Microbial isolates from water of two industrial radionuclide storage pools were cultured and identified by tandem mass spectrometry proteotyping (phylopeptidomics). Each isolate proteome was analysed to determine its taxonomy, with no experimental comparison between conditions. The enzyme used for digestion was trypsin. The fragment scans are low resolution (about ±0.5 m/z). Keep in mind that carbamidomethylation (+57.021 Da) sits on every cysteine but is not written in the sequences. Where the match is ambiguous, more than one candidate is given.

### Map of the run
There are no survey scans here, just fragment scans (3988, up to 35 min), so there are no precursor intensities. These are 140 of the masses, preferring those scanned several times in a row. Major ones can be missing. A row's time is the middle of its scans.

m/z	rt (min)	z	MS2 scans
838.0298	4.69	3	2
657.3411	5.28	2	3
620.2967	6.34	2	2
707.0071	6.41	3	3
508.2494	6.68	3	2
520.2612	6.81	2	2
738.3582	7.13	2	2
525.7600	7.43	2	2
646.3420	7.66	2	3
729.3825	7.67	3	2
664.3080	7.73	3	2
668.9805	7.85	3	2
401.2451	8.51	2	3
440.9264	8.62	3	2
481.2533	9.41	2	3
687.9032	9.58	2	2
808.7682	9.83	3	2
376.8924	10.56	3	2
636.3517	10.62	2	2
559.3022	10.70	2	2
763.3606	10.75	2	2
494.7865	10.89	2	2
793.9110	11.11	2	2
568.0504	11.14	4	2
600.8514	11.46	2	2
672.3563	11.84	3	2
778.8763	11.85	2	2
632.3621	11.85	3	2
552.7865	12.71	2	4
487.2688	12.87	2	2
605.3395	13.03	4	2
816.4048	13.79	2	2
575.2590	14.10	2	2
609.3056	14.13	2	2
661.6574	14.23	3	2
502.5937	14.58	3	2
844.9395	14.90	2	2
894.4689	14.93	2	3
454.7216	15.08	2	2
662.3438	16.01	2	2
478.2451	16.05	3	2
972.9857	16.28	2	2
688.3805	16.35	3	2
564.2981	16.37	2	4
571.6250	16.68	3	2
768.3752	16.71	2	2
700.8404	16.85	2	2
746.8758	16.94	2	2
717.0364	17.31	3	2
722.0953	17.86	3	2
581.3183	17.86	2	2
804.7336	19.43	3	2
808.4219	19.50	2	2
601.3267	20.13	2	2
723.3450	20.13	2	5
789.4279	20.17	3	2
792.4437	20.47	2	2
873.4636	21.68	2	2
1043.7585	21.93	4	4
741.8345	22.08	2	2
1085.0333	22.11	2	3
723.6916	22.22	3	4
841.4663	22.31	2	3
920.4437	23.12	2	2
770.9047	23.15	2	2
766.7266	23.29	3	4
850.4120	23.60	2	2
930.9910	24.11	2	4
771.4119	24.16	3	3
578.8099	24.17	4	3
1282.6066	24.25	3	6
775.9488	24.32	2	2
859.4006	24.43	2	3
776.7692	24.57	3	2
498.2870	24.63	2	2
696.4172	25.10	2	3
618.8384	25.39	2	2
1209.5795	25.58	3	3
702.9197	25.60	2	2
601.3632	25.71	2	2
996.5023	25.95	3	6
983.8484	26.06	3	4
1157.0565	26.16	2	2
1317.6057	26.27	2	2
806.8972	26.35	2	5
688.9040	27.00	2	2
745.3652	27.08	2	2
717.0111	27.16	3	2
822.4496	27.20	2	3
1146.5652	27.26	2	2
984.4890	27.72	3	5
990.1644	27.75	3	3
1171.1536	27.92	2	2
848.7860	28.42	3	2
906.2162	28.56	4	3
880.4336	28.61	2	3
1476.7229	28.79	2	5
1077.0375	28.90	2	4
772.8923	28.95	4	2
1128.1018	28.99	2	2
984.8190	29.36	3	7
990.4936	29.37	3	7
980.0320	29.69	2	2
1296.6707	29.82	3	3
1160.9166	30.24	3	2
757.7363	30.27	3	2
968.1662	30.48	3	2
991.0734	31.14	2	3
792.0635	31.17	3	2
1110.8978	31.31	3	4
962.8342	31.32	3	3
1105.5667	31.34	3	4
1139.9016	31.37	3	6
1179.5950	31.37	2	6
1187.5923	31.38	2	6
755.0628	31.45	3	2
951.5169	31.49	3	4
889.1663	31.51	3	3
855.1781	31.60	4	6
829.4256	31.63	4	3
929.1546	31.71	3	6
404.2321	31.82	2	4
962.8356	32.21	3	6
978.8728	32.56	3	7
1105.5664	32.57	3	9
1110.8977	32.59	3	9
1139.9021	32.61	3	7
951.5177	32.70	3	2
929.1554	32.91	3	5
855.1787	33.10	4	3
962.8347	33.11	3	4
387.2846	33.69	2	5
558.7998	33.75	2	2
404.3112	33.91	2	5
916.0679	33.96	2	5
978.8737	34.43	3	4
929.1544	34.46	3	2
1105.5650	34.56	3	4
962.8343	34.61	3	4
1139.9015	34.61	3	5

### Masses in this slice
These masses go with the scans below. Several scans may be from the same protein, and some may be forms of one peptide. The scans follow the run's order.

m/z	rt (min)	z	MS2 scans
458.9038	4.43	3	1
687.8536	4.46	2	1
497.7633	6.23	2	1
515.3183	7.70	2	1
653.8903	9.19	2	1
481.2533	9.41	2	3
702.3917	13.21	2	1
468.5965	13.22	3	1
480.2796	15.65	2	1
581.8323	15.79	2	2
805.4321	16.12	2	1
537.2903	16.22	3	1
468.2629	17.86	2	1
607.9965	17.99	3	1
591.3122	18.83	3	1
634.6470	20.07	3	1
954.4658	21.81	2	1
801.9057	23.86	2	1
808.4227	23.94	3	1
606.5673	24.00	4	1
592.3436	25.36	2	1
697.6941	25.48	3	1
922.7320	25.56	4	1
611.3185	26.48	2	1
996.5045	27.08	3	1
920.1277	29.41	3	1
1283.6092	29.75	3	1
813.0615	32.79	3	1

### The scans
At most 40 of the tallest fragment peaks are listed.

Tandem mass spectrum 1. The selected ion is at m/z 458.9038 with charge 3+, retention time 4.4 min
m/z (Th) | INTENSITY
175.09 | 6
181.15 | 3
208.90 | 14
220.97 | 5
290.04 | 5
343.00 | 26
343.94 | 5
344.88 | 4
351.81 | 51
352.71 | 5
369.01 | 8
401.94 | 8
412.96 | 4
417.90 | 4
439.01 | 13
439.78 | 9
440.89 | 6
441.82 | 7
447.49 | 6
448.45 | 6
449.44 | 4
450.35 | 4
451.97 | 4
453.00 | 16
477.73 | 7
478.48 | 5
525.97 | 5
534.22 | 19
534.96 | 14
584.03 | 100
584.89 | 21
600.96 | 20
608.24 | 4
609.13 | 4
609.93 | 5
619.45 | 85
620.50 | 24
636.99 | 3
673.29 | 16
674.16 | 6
Candidates:
1) HAVLHDQNRER 99%
Matched peaks: 175.09 -> y1 | 181.15 -> a2 | 208.90 -> b2 | 351.81 -> y5++ | 453.00 -> precursor-H2O+++ | 477.73 -> y7++ | 534.22 -> y8++ | 584.03 -> y9++ | 600.96 -> b10++ | 619.45 -> y10++ | 673.29 -> b6 | 674.16 -> b6 M+1

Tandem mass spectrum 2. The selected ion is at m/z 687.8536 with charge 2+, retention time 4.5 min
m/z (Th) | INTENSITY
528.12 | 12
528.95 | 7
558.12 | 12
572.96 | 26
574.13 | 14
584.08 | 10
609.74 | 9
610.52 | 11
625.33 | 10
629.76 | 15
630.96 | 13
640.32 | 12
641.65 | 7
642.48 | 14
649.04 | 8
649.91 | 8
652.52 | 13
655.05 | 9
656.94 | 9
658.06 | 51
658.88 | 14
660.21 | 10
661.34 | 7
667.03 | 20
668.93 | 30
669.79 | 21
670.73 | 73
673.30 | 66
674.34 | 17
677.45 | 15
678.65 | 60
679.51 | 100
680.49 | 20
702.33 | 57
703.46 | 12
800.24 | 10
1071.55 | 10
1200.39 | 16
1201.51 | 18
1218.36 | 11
Candidates:
1) HAVLHDQNRER 99%
Matched peaks: 558.12 -> b5 | 655.05 -> b6-H2O | 673.30 -> b6 | 674.34 -> b6 M+1 | 678.65 -> precursor-H2O++ | 679.51 -> precursor-NH3++ | 702.33 -> y5 | 703.46 -> y5 M+1 | 800.24 -> y6-NH3 | 1071.55 -> b9 | 1200.39 -> b10

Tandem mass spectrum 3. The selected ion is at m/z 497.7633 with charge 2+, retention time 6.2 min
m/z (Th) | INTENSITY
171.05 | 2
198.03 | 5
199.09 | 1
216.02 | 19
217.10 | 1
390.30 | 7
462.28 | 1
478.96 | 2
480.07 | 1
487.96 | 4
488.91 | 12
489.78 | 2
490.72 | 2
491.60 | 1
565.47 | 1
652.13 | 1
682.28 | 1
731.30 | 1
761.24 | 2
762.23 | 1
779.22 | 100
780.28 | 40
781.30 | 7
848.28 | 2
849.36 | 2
Candidates:
1) SKPTFSAEK 90%
Matched peaks: 198.03 -> b2-H2O | 216.02 -> b2 | 390.30 -> y7++ | 488.91 -> precursor-H2O++ | 779.22 -> y7 | 780.28 -> y7 M+1 | 848.28 -> b8

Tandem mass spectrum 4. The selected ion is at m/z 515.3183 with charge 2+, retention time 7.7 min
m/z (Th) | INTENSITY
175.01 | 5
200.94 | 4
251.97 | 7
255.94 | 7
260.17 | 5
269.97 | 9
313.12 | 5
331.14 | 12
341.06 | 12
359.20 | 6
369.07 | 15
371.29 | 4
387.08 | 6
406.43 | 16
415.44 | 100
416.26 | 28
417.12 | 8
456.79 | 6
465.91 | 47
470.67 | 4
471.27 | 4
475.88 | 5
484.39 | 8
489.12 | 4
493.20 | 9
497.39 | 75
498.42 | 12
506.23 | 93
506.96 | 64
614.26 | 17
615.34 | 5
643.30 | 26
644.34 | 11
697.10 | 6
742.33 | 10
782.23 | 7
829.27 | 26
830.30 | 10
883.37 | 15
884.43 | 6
Candidates:
1) VTSVKVPATK 99%
Matched peaks: 200.94 -> b2 | 260.17 -> a3 | 269.97 -> b3-H2O | 313.12 -> y6-H2O++ | 359.20 -> a4 | 369.07 -> b4-H2O | 387.08 -> b4 | 415.44 -> y8++ | 465.91 -> y9++ | 506.23 -> precursor-H2O++ | 614.26 -> b6 | 615.34 -> b6 M+1 | 643.30 -> y6 | 644.34 -> y6 M+1 | 742.33 -> y7 | 782.23 -> b8 | 829.27 -> y8 | 830.30 -> y8 M+1 | 883.37 -> b9 | 884.43 -> b9 M+1

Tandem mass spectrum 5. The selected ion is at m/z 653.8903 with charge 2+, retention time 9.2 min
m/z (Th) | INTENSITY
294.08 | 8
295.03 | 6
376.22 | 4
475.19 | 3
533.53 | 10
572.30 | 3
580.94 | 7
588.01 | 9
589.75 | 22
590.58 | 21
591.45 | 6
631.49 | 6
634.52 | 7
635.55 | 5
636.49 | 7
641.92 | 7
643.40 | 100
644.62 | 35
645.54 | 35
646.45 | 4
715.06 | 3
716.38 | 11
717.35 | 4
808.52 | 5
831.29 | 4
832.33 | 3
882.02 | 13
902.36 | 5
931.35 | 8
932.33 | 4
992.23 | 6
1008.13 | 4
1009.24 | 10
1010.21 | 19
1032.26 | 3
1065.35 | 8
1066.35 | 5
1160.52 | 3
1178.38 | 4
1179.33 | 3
Candidates:
1) KLYADKLVTQK 99%
Matched peaks: 376.22 -> y3 | 475.19 -> y4 | 533.53 -> y9++ | 588.01 -> y5 | 589.75 -> y10++ | 716.38 -> y6 | 717.35 -> y6 M+1 | 831.29 -> y7 | 902.36 -> y8 | 931.35 -> b8 | 932.33 -> b8 M+1 | 1032.26 -> b9 | 1065.35 -> y9 | 1066.35 -> y9 M+1 | 1178.38 -> y10 | 1179.33 -> y10 M+1

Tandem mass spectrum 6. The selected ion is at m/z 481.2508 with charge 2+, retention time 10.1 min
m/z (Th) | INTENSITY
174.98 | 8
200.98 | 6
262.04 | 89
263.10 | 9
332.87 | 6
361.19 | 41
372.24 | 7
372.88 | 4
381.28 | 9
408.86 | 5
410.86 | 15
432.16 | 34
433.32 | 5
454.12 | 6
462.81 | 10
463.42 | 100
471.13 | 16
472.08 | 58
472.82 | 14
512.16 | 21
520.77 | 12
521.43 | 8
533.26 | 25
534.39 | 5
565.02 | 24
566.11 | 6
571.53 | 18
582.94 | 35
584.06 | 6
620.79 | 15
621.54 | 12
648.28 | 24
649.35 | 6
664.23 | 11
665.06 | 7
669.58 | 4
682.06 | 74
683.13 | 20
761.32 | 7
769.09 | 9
Candidates:
1) EALDTAVSR 99%
Matched peaks: 174.98 -> y1 | 200.98 -> b2 | 262.04 -> y2 | 361.19 -> y3 | 372.24 -> y7-H2O++ | 381.28 -> y7++ | 432.16 -> y4 | 433.32 -> y4 M+1 | 472.08 -> precursor-H2O++ | 512.16 -> b5-H2O | 533.26 -> y5 | 534.39 -> y5 M+1 | 648.28 -> y6 | 649.35 -> y6 M+1 | 761.32 -> y7

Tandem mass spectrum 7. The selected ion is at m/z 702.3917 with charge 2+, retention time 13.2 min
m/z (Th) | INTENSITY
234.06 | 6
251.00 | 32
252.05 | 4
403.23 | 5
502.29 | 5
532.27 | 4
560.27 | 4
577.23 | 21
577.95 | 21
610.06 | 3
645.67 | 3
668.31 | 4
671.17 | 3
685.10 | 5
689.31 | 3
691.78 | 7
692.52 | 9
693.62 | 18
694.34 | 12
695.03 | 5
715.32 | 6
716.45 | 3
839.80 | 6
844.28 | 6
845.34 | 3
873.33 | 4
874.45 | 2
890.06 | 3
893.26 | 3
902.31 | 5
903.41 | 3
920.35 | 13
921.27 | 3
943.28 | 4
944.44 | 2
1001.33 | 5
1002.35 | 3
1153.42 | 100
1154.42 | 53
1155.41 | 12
Candidates:
1) LHPLVENVVNNR 99%
Matched peaks: 251.00 -> b2 | 403.23 -> y3 | 502.29 -> y4 | 532.27 -> a5 | 560.27 -> b5 | 577.23 -> y10++ | 645.67 -> y11++ | 671.17 -> b6-H2O | 689.31 -> b6 | 694.34 -> precursor-NH3++ | 715.32 -> y6 | 716.45 -> y6 M+1 | 844.28 -> y7 | 845.34 -> y7 M+1 | 902.31 -> b8 | 903.41 -> b8 M+1 | 943.28 -> y8 | 944.44 -> y8 M+1 | 1001.33 -> b9 | 1002.35 -> b9 M+1 | 1153.42 -> y10 | 1154.42 -> y10 M+1

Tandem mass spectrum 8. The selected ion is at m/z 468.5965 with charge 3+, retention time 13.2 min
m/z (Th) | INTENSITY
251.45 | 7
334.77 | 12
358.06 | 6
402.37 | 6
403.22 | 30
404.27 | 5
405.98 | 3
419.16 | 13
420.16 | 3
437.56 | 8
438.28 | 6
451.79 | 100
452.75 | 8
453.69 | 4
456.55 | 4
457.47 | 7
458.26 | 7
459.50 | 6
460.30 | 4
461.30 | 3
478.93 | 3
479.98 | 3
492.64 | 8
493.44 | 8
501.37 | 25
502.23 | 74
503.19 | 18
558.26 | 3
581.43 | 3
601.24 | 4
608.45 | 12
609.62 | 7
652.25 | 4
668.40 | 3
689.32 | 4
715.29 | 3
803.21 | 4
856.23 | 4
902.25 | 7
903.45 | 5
Same neutral mass as scan 7, at another charge and at about the same time. Shared peaks include that scan's b6, y3, y4 and y6.
Candidates:
1) LHPLVENVVNNR 99%
Matched peaks: 358.06 -> y6++ | 402.37 -> b7++ | 403.22 -> y3 | 404.27 -> y3 M+1 | 451.79 -> b8++ | 492.64 -> b9-H2O++ or b9-NH3++ | 501.37 -> b9++ | 502.23 -> y4 | 503.19 -> y4 M+1 | 558.26 -> b10++ | 601.24 -> y5 | 689.32 -> b6 | 715.29 -> y6

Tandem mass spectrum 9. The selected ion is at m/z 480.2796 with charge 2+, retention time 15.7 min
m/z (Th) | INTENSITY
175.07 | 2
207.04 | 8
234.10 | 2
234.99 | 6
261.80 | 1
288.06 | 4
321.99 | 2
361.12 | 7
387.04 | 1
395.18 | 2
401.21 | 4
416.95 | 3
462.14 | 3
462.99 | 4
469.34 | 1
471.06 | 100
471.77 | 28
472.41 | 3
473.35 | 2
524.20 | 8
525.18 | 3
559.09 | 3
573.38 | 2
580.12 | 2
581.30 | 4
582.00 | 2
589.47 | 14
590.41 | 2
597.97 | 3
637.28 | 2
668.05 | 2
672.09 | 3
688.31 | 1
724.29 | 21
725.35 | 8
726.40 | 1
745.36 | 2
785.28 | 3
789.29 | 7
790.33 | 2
Candidates:
1) GLTDTAIIR 99%
Matched peaks: 288.06 -> y2 | 387.04 -> b4 | 401.21 -> y3 | 471.06 -> precursor-H2O++ | 559.09 -> b6 | 672.09 -> b7 | 785.28 -> b8 | 789.29 -> y7 | 790.33 -> y7 M+1

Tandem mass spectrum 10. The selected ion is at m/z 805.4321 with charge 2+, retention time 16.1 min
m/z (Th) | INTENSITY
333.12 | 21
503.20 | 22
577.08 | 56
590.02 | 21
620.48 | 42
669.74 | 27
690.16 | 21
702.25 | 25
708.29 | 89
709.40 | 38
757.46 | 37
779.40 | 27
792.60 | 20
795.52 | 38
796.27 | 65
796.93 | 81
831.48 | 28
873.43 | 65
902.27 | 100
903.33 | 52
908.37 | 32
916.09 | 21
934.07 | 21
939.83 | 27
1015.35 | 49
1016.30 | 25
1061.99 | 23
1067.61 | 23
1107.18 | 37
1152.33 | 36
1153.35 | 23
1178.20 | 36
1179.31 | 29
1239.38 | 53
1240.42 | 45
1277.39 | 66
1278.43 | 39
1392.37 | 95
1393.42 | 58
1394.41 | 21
Candidates:
1) ASLVSHLAEQAAVDAK 98%
Matched peaks: 333.12 -> y3 | 503.20 -> y5 | 577.08 -> b6-H2O or y11++ | 620.48 -> y12++ | 669.74 -> y13++ | 690.16 -> b7-H2O | 702.25 -> y7 | 708.29 -> b7 | 709.40 -> b7 M+1 | 779.40 -> b8 | 796.27 -> precursor-H2O++ | 831.48 -> y8 | 902.27 -> y9 | 903.33 -> y9 M+1 | 908.37 -> b9 | 1015.35 -> y10 | 1016.30 -> y10 M+1 | 1107.18 -> b11 | 1152.33 -> y11 | 1153.35 -> y11 M+1 | 1178.20 -> b12 | 1179.31 -> b12 M+1 | 1239.38 -> y12 | 1240.42 -> y12 M+1 | 1277.39 -> b13 | 1278.43 -> b13 M+1 | 1392.37 -> b14 | 1393.42 -> b14 M+1

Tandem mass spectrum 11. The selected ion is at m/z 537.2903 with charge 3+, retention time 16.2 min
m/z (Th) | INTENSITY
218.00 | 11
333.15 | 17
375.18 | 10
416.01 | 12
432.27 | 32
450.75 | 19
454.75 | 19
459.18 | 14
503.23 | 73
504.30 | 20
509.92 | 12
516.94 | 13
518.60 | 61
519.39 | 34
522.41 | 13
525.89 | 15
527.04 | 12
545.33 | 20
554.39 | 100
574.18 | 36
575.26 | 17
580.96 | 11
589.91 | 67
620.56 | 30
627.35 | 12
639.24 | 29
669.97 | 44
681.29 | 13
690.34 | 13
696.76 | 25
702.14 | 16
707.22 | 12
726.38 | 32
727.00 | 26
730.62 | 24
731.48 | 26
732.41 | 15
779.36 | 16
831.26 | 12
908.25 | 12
Same neutral mass as scan 10, in a different charge state and at about the same time. Shared peaks include that scan's b8, b9, y3, y5, y7, y8, y12++ and y13++.
Candidates:
1) ASLVSHLAEQAAVDAK 99%
Matched peaks: 218.00 -> y2 | 333.15 -> y3 | 416.01 -> y8++ | 432.27 -> y4 | 454.75 -> b9++ | 503.23 -> y5 | 504.30 -> y5 M+1 | 509.92 -> b10-H2O++ | 518.60 -> b10++ | 545.33 -> b11-H2O++ | 554.39 -> b11++ | 574.18 -> y6 | 575.26 -> y6 M+1 | 580.96 -> b12-H2O++ | 589.91 -> b12++ | 620.56 -> y12++ | 639.24 -> b13++ | 669.97 -> y13++ | 690.34 -> b7-H2O | 696.76 -> b14++ | 702.14 -> y7 | 726.38 -> y14++ | 779.36 -> b8 | 831.26 -> y8 | 908.25 -> b9

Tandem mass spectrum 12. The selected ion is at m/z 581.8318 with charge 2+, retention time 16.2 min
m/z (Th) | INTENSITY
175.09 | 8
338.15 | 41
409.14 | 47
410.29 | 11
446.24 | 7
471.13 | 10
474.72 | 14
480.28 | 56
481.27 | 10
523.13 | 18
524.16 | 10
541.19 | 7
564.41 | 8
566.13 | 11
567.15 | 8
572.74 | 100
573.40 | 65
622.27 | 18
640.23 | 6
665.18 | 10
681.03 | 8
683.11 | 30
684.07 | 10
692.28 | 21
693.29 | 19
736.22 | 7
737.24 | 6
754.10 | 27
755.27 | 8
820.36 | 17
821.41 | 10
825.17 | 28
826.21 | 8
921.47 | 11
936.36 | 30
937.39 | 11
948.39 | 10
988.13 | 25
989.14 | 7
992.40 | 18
Candidates:
1) VAATQLVAAYR 99%
Matched peaks: 175.09 -> y1 | 338.15 -> y2 | 409.14 -> y3 | 410.29 -> y3 M+1 | 471.13 -> b5 | 480.28 -> y4 | 481.27 -> y4 M+1 | 566.13 -> b6-H2O | 572.74 -> precursor-H2O++ | 665.18 -> b7-H2O | 683.11 -> b7 | 684.07 -> b7 M+1 | 692.28 -> y6 | 736.22 -> b8-H2O | 754.10 -> b8 | 755.27 -> b8 M+1 | 820.36 -> y7 | 821.41 -> y7 M+1 | 825.17 -> b9 | 826.21 -> b9 M+1 | 921.47 -> y8 | 992.40 -> y9

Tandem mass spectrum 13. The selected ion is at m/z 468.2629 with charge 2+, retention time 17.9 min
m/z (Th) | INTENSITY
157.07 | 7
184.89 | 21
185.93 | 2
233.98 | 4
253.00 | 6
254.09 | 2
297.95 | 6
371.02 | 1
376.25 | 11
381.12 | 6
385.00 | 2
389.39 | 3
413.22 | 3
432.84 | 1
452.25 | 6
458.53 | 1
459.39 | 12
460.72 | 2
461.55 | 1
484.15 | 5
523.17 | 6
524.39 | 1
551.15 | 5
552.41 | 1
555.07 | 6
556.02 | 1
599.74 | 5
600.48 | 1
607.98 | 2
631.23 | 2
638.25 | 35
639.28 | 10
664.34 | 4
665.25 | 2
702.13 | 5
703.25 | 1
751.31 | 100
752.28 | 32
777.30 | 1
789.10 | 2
Candidates:
1) ALIDAAFSK 99%
Matched peaks: 157.07 -> a2 | 184.89 -> b2 | 233.98 -> y2 | 297.95 -> b3 | 376.25 -> y7++ | 381.12 -> y3 | 413.22 -> b4 | 452.25 -> y4 | 459.39 -> precursor-H2O++ | 484.15 -> b5 | 523.17 -> y5 | 555.07 -> b6 | 556.02 -> b6 M+1 | 638.25 -> y6 | 639.28 -> y6 M+1 | 702.13 -> b7 | 703.25 -> b7 M+1 | 751.31 -> y7 | 752.28 -> y7 M+1 | 789.10 -> b8

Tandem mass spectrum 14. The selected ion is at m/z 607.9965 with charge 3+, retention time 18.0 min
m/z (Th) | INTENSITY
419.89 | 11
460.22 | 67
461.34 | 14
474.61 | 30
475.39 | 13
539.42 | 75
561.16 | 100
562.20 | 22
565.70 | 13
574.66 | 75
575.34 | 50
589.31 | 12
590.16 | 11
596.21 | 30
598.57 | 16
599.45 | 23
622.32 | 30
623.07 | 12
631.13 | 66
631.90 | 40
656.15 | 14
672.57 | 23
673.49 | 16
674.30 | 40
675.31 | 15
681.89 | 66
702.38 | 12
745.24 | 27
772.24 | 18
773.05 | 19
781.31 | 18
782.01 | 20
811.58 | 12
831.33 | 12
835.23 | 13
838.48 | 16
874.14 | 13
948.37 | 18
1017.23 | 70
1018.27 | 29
Candidates:
1) IFSRPAYIEALTPSEK 99%
Matched peaks: 460.22 -> y4 | 461.34 -> y4 M+1 | 474.61 -> b8++ | 539.42 -> b9++ | 561.16 -> y5 | 562.20 -> y5 M+1 | 565.70 -> b10-H2O++ | 574.66 -> b10++ | 622.32 -> b11-H2O++ | 631.13 -> b11++ | 674.30 -> y6 | 675.31 -> y6 M+1 | 681.89 -> b12++ | 745.24 -> y7 | 781.31 -> y14++ | 835.23 -> b7 | 838.48 -> b15++ | 948.37 -> b8

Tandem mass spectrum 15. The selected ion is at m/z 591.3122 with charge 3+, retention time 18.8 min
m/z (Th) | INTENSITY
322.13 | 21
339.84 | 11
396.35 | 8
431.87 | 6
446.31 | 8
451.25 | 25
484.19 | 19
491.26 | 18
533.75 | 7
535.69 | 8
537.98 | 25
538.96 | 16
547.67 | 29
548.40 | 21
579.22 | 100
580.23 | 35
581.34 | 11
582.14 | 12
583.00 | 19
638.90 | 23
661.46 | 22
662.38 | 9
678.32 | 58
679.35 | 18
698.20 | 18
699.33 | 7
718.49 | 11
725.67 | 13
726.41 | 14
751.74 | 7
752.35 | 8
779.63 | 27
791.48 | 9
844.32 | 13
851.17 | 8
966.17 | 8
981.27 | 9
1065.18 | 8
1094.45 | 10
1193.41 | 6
Candidates:
1) TLKPEEPDALVQEFR 99%
Matched peaks: 322.13 -> y2 | 339.84 -> y5++ | 396.35 -> y6++ | 431.87 -> y7++ | 451.25 -> y3 | 491.26 -> b9++ | 537.98 -> y9++ | 547.67 -> b10++ | 579.22 -> y4 | 580.23 -> y4 M+1 | 661.46 -> b12++ | 678.32 -> y5 | 679.35 -> y5 M+1 | 698.20 -> b6 | 699.33 -> b6 M+1 | 779.63 -> y13++ | 791.48 -> y6 | 1094.45 -> b10 | 1193.41 -> b11

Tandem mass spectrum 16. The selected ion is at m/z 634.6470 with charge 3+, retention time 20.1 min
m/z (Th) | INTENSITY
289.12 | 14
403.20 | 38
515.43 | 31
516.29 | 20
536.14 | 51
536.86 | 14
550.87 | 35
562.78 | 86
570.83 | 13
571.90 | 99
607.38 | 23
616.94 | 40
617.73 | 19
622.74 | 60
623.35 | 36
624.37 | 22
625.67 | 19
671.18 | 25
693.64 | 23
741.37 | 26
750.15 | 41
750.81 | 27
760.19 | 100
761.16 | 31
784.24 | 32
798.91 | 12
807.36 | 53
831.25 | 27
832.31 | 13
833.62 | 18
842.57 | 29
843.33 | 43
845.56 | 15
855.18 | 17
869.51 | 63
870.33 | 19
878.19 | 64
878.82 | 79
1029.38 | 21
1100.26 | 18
Candidates:
1) GHFETVIADTAEDLNAAK 99%
Matched peaks: 289.12 -> y3 | 403.20 -> y4 | 536.14 -> b10++ | 562.78 -> b11-H2O++ | 571.90 -> b11++ | 607.38 -> y12-H2O++ | 671.18 -> b6 | 693.64 -> b13++ | 741.37 -> b14-H2O++ | 750.15 -> b14++ | 760.19 -> y7 | 761.16 -> y7 M+1 | 784.24 -> b7 | 807.36 -> b15++ | 831.25 -> y8 | 832.31 -> y8 M+1 | 843.33 -> b16++ | 855.18 -> b8 | 878.82 -> b17++ | 1029.38 -> y10-H2O

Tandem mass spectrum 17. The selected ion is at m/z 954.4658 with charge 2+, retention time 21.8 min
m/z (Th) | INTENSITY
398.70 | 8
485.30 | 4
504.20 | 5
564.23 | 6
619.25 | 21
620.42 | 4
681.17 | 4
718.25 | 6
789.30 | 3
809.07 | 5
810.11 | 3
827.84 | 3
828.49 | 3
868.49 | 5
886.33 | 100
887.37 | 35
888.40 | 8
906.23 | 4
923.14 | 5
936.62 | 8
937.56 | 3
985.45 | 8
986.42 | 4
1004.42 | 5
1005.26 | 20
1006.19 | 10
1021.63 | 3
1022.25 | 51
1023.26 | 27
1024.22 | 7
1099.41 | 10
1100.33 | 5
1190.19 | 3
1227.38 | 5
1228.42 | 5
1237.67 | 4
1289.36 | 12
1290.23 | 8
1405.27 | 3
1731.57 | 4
Candidates:
1) AYFDALQNVPAVDGSNAR 90%
Matched peaks: 504.20 -> y5 | 619.25 -> y6 | 620.42 -> y6 M+1 | 681.17 -> b6 | 718.25 -> y7 | 789.30 -> y8 | 809.07 -> b7 | 810.11 -> b7 M+1 | 868.49 -> y9-H2O | 886.33 -> y9 | 887.37 -> y9 M+1 | 906.23 -> b8-NH3 | 923.14 -> b8 | 985.45 -> y10 | 986.42 -> y10 M+1 | 1004.42 -> b9-H2O | 1005.26 -> b9-NH3 | 1006.19 -> b9-NH3 M+1 | 1022.25 -> b9 | 1023.26 -> b9 M+1 | 1099.41 -> y11 | 1100.33 -> y11 M+1 | 1227.38 -> y12 | 1228.42 -> y12 M+1 | 1289.36 -> b12 | 1290.23 -> b12 M+1

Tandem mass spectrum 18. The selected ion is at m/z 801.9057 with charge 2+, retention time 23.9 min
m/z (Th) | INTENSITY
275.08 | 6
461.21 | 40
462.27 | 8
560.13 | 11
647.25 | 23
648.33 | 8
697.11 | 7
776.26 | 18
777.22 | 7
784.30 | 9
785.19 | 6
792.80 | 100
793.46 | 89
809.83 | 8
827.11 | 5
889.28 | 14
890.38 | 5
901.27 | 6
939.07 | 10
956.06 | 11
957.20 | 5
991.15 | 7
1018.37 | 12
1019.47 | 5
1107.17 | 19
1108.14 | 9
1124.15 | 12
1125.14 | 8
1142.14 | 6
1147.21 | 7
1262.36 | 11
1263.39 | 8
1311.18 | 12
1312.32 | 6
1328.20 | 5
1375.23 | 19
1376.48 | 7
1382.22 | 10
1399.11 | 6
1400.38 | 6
Candidates:
1) QVIDEELESVWAGK 99%
Matched peaks: 275.08 -> y3 | 461.21 -> y4 | 462.27 -> y4 M+1 | 560.13 -> y5 | 647.25 -> y6 | 648.33 -> y6 M+1 | 697.11 -> b6-NH3 | 776.26 -> y7 | 777.22 -> y7 M+1 | 792.80 -> precursor-H2O++ | 827.11 -> b7 | 889.28 -> y8 | 890.38 -> y8 M+1 | 939.07 -> b8-NH3 | 956.06 -> b8 | 957.20 -> b8 M+1 | 1018.37 -> y9 | 1019.47 -> y9 M+1 | 1142.14 -> b10 | 1147.21 -> y10 | 1262.36 -> y11 | 1263.39 -> y11 M+1 | 1375.23 -> y12

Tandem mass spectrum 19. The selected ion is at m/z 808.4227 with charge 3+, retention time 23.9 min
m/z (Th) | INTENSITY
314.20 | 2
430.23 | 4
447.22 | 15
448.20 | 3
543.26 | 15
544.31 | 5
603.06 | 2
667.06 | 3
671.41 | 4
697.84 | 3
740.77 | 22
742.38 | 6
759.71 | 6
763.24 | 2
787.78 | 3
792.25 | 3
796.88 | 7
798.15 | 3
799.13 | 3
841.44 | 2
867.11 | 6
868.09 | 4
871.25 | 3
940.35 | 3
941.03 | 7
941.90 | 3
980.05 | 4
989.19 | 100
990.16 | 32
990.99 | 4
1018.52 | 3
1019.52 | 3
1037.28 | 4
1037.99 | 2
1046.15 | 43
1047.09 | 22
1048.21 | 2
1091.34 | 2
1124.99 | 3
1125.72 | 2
Candidates:
1) FGKNPFTGLEQWFEAKPATVR 99%
Matched peaks: 430.23 -> b4-NH3 | 447.22 -> b4 | 448.20 -> b4 M+1 | 543.26 -> y5 | 671.41 -> y6 | 740.77 -> y19+++ | 742.38 -> y7 | 787.78 -> y13++ | 792.25 -> b7 | 841.44 -> b14++ | 867.11 -> y15++ | 940.35 -> y16++ | 989.19 -> y17++ | 1018.52 -> y9 | 1046.15 -> y18++ | 1124.99 -> b20++

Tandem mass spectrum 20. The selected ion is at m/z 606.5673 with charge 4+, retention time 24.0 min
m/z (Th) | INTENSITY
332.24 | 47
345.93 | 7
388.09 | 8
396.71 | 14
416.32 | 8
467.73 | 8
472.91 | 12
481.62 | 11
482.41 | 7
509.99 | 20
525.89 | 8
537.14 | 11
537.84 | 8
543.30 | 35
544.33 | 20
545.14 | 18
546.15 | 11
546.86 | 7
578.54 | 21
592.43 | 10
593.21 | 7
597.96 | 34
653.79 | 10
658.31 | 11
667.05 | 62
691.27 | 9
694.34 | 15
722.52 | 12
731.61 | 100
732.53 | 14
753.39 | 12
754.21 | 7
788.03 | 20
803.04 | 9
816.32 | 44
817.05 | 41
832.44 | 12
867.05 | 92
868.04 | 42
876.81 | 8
The same neutral mass as scan 19, at another charge and at about the same time. Recurring here: scan 19's y5, y13++ and y15++.
Candidates:
1) FGKNPFTGLEQWFEAKPATVR 90%
Matched peaks: 509.99 -> y9++ | 525.89 -> y13+++ | 543.30 -> y5 | 578.54 -> y15+++ | 667.05 -> y11++ | 691.27 -> b6 | 694.34 -> b12-H2O++ | 722.52 -> y12-H2O++ | 731.61 -> y12++ | 788.03 -> y13++ | 816.32 -> y14++ | 832.44 -> b8-NH3 or b14-H2O++ | 867.05 -> y15++ | 876.81 -> b15++

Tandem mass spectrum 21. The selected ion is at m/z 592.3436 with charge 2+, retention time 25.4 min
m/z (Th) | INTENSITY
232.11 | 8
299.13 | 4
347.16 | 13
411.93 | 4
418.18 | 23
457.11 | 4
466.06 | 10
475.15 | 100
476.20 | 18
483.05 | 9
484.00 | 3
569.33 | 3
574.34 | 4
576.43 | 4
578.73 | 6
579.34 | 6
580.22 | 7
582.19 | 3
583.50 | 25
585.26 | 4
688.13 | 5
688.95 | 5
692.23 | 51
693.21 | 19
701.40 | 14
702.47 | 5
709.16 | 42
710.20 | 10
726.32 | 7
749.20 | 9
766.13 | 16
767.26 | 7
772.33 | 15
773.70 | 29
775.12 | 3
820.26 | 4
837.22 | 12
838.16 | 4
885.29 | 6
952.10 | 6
Candidates:
1) ANLLAILGADGR 99%
Matched peaks: 232.11 -> y2 | 299.13 -> b3 | 347.16 -> y3 | 411.93 -> b4 | 418.18 -> y4 | 457.11 -> y5-H2O | 466.06 -> b5-NH3 | 475.15 -> y5 | 476.20 -> y5 M+1 | 483.05 -> b5 | 484.00 -> b5 M+1 | 579.34 -> b6-NH3 | 583.50 -> precursor-H2O++ | 692.23 -> b7-NH3 | 693.21 -> b7-NH3 M+1 | 701.40 -> y7 | 702.47 -> y7 M+1 | 709.16 -> b7 | 710.20 -> b7 M+1 | 749.20 -> b8-NH3 | 766.13 -> b8 | 767.26 -> b8 M+1 | 772.33 -> y8 | 820.26 -> b9-NH3 | 837.22 -> b9 | 838.16 -> b9 M+1 | 885.29 -> y9

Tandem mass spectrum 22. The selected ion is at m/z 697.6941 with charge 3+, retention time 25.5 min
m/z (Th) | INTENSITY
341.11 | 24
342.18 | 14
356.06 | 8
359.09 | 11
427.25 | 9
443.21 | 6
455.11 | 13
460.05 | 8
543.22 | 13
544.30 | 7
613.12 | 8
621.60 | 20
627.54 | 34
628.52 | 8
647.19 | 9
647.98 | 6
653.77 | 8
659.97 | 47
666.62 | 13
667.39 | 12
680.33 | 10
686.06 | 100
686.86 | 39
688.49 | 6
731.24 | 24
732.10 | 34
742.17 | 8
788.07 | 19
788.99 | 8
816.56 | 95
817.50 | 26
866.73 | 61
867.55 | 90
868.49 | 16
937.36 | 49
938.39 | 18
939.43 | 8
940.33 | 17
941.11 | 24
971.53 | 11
Against scan 20, this peptide measures about 332.18 Da lighter. Shared peaks include scan 20's y5, y13++, y14++ and y15++. Moved by the same mass: that scan's b6 to 359.09 (b3 here).
Candidates:
1) NPFTGLEQWFEAKPATVR 90%
Matched peaks: 341.11 -> b3-H2O | 359.09 -> b3 | 443.21 -> b4-NH3 | 460.05 -> b4 | 543.22 -> y5 | 627.54 -> y16+++ | 659.97 -> y17+++ | 731.24 -> y12++ or a7 | 788.07 -> y13++ | 816.56 -> y14++ | 866.73 -> y15++ | 940.33 -> y16++

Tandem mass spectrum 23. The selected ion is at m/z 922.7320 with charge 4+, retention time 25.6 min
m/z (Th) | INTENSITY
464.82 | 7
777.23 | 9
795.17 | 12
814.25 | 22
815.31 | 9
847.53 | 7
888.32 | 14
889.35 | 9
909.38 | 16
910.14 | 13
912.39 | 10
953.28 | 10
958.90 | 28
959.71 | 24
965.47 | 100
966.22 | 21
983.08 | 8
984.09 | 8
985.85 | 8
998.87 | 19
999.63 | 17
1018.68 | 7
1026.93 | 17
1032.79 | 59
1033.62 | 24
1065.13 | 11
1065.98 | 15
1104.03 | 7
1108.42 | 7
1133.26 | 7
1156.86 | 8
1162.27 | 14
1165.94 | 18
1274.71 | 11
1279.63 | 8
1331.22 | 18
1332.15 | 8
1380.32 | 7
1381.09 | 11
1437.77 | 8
Candidates:
1) GFSSDVTTPGGPVHLSLAFNPSHLEIVNPVVEGSVK 90%
Matched peaks: 464.82 -> y9++ | 777.23 -> b8-H2O | 814.25 -> y8 | 815.31 -> y8 M+1 | 958.90 -> b28+++ | 965.47 -> y28+++ | 983.08 -> y18++ | 984.09 -> b20-H2O++ | 1018.68 -> y19++ | 1032.79 -> y30+++ or b21-H2O++ | 1065.98 -> y31+++ or y20-H2O++ | 1104.03 -> y32+++ | 1133.26 -> y33+++ | 1162.27 -> y34+++ | 1274.71 -> b25++ | 1331.22 -> b26++ | 1381.09 -> b27++ | 1437.77 -> b28++

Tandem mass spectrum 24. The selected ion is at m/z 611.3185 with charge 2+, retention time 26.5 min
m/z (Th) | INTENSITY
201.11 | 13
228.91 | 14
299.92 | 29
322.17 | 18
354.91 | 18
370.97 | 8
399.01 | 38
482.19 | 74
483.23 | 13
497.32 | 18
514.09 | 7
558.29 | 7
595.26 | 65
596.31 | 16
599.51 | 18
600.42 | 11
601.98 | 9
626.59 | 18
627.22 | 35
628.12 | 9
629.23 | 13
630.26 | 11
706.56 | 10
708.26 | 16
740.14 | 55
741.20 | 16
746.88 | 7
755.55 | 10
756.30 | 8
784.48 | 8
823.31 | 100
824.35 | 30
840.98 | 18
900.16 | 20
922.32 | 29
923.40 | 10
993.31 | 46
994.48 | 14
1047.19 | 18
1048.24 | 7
Candidates:
1) DIAVDIICFR 99%
Matched peaks: 201.11 -> a2 | 228.91 -> b2 | 299.92 -> b3 | 322.17 -> y2 | 354.91 -> y5++ | 370.97 -> a4 | 399.01 -> b4 | 482.19 -> y3 | 483.23 -> y3 M+1 | 497.32 -> y8++ | 514.09 -> b5 | 595.26 -> y4 | 596.31 -> y4 M+1 | 601.98 -> precursor-H2O++ | 627.22 -> b6 | 628.12 -> b6 M+1 | 708.26 -> y5 | 740.14 -> b7 | 741.20 -> b7 M+1 | 823.31 -> y6 | 824.35 -> y6 M+1 | 900.16 -> b8 | 922.32 -> y7 | 923.40 -> y7 M+1 | 993.31 -> y8 | 994.48 -> y8 M+1 | 1047.19 -> b9 | 1048.24 -> b9 M+1

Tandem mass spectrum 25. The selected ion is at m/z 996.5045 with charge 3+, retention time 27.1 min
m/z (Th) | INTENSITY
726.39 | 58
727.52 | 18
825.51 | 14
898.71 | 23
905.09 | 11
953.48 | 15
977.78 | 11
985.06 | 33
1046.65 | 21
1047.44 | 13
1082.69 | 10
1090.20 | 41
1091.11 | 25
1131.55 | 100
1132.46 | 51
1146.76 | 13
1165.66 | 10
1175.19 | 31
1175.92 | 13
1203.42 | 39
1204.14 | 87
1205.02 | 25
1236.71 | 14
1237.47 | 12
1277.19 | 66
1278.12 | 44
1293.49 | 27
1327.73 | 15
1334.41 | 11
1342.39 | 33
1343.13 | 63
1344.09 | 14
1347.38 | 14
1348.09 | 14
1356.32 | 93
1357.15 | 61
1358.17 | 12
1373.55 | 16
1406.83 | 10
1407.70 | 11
Candidates:
1) DVDLFNKPEDIAVM[Oxidation]NPYGQVPILVER 55%
2) DVDLFNKP[Oxidation]EDIAVMNPYGQVPILVER 10%
The site of the modification is ambiguous.
Matched peaks, taking the likeliest candidate: 726.39 -> y6 | 727.52 -> y6 M+1 | 825.51 -> y7 | 953.48 -> y8 | 1131.55 -> b20++ | 1236.71 -> b22++ | 1293.49 -> b23++ | 1343.13 -> b24++ | 1407.70 -> b25++

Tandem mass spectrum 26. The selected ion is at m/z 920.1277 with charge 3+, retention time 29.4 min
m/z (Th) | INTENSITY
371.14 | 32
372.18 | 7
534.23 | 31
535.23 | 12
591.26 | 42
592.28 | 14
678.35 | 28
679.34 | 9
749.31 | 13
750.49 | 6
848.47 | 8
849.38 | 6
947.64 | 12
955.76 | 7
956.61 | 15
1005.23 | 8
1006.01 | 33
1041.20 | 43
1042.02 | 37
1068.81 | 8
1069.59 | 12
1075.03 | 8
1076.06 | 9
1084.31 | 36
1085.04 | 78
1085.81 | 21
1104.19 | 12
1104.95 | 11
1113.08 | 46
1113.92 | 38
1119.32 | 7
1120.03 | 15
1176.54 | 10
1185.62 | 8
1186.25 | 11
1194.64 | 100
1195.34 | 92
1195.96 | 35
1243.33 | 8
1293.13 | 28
Candidates:
1) GEVPLDWGMGEHLAFASLVASGYPVR 90%
Matched peaks: 371.14 -> y3 | 372.18 -> y3 M+1 | 534.23 -> y4 | 535.23 -> y4 M+1 | 591.26 -> y5 | 592.28 -> y5 M+1 | 678.35 -> y6 | 679.34 -> y6 M+1 | 749.31 -> y7 | 750.49 -> y7 M+1 | 848.47 -> y8 | 955.76 -> b18++ | 1005.23 -> b19++ | 1041.20 -> b20++ | 1075.03 -> y20++ | 1084.31 -> b21++ | 1104.19 -> b22-H2O++ | 1113.08 -> b22++ | 1185.62 -> b23-H2O++ | 1194.64 -> b23++ | 1243.33 -> b24++ | 1293.13 -> b25++

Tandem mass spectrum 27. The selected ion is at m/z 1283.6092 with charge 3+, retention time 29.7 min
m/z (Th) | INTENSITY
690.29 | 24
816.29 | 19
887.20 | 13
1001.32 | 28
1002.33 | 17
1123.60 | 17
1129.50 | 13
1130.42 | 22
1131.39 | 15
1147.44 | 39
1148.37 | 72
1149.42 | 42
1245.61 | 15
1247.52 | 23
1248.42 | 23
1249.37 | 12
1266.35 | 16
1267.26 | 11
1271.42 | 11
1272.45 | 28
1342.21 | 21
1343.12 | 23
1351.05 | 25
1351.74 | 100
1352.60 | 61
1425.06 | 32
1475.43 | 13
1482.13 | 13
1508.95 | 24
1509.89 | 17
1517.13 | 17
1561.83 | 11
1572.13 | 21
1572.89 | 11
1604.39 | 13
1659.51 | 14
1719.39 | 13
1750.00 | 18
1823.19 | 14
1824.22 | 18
Candidates:
1) QERPPVPDLDPAFYGFTEADQDIVFNASNTYFGK 90%
Matched peaks: 690.29 -> b6-NH3 | 816.29 -> y7 | 887.20 -> y8 | 1001.32 -> y9 | 1002.33 -> y9 M+1 | 1123.60 -> b20++ | 1129.50 -> b10-H2O | 1130.42 -> y10-H2O or b10-NH3 | 1147.44 -> b10 | 1148.37 -> y10 | 1149.42 -> y10 M+1 | 1247.52 -> y11 | 1342.21 -> b24-H2O++ | 1351.05 -> b24++ | 1351.74 -> y24++ | 1425.06 -> b25++ | 1482.13 -> b26++ | 1517.13 -> b27++ | 1572.13 -> y28++ | 1750.00 -> b31++ | 1823.19 -> b32++

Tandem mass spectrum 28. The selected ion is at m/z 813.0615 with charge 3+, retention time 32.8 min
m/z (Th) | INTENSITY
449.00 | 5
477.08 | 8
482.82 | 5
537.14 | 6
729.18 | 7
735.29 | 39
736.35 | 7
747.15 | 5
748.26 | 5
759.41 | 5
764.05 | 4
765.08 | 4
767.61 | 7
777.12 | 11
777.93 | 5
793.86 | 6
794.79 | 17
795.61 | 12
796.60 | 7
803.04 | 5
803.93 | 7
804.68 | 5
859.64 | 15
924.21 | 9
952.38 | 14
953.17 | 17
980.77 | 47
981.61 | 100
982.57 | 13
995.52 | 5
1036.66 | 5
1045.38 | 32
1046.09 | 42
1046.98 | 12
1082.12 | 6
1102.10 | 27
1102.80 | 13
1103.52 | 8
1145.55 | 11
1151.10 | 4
Candidates:
1) FSLEGGESFIAAM[Oxidation]DELIQHAGAK 90%
Matched peaks: 477.08 -> b4 | 735.29 -> y21+++ | 859.64 -> y16++ | 924.21 -> y17++ | 952.38 -> y18++ | 980.77 -> y19++ | 1045.38 -> y20++ | 1082.12 -> b20++ | 1145.55 -> y22++

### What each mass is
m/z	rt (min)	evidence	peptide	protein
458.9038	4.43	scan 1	HAVLHDQNRER	2-oxoglutarate dehydrogenase E1 component (A0A1C0XJW1)
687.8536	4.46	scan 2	HAVLHDQNRER	2-oxoglutarate dehydrogenase E1 component (A0A1C0XJW1)
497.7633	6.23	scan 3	SKPTFSAEK	2-oxoglutarate dehydrogenase E1 component (A0A1C0XJW1)
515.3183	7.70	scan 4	VTSVKVPATK	DNA-binding protein (A0A1C0XM73)
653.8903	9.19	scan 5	KLYADKLVTQK	2-oxoglutarate dehydrogenase E1 component (A0A1C0XJW1)
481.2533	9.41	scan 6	EALDTAVSR	ugpB
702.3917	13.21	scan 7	LHPLVENVVNNR	2-oxoglutarate dehydrogenase E1 component (A0A1C0XJW1)
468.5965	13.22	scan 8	LHPLVENVVNNR	2-oxoglutarate dehydrogenase E1 component (A0A1C0XJW1)
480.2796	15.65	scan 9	GLTDTAIIR	2-oxoglutarate dehydrogenase E1 component (A0A1C0XJW1)
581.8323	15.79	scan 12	VAATQLVAAYR	2-oxoglutarate dehydrogenase E1 component (A0A1C0XJW1)
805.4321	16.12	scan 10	ASLVSHLAEQAAVDAK	DNA-binding protein (A0A1C0XM73)
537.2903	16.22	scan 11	ASLVSHLAEQAAVDAK	DNA-binding protein (A0A1C0XM73)
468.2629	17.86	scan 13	ALIDAAFSK	2-oxoglutarate dehydrogenase E1 component (A0A1C0XJW1)
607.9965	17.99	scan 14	IFSRPAYIEALTPSEK	sspA
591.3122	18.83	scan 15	TLKPEEPDALVQEFR	2-oxoglutarate dehydrogenase E1 component (A0A1C0XJW1)
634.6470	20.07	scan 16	GHFETVIADTAEDLNAAK	2-oxoglutarate dehydrogenase E1 component (A0A1C0XJW1)
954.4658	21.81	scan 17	AYFDALQNVPAVDGSNAR	2-oxoglutarate dehydrogenase E1 component (A0A1C0XJW1)
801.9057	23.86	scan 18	QVIDEELESVWAGK	ugpB
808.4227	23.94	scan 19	FGKNPFTGLEQWFEAKPATVR	DNA-binding protein (A0A1C0XM73)
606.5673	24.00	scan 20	FGKNPFTGLEQWFEAKPATVR	DNA-binding protein (A0A1C0XM73)
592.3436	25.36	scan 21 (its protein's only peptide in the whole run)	ANLLAILGADGR	protein-N(pi)-phosphohistidine--D-fructose phosphotransferase (A0A7X2HRT6) (rests on one peptide)
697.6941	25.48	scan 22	NPFTGLEQWFEAKPATVR	DNA-binding protein (A0A1C0XM73)
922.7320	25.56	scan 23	GFSSDVTTPGGPVHLSLAFNPSHLEIVNPVVEGSVK	2-oxoglutarate dehydrogenase E1 component (A0A1C0XJW1)
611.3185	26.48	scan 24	DIAVDIICFR	2-oxoglutarate dehydrogenase E1 component (A0A1C0XJW1)
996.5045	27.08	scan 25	DVDLFNKPEDIAVM[Oxidation]NPYGQVPILVER (uncertain)	sspA, if the peptide is right
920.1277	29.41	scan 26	GEVPLDWGMGEHLAFASLVASGYPVR	2-oxoglutarate dehydrogenase E1 component (A0A1C0XJW1)
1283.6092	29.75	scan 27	QERPPVPDLDPAFYGFTEADQDIVFNASNTYFGK	2-oxoglutarate dehydrogenase E1 component (A0A1C0XJW1)
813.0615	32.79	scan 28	FSLEGGESFIAAM[Oxidation]DELIQHAGAK	a variant or close relative of 2-oxoglutarate dehydrogenase E1 component (A0A1C0XJW1)

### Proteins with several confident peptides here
- Scans 1, 2, 3, 5, 7, 8, 9, 12, 13, 15, 16, 17, 23, 24, 26, 27 and 28: 15 peptides of 2-oxoglutarate dehydrogenase E1 component (sucA_2, A0A1C0XJW1, Ralstonia pickettii) or of its close relatives.
- Scans 4, 10, 11, 19, 20 and 22: 4 peptides of DNA-binding protein (DEE74_24730, A0A1C0XM73, Ralstonia pickettii). These scans cover residues 45-60, 93-102 and 105-125 of its 141 residues.
- Scans 6 and 18: 2 peptides of sn-glycerol-3-phosphate-binding periplasmic protein UgpB (ugpB, A0A7X2LC85, Ralstonia pickettii). These scans cover residues 398-411 and 416-424 of its 438 residues.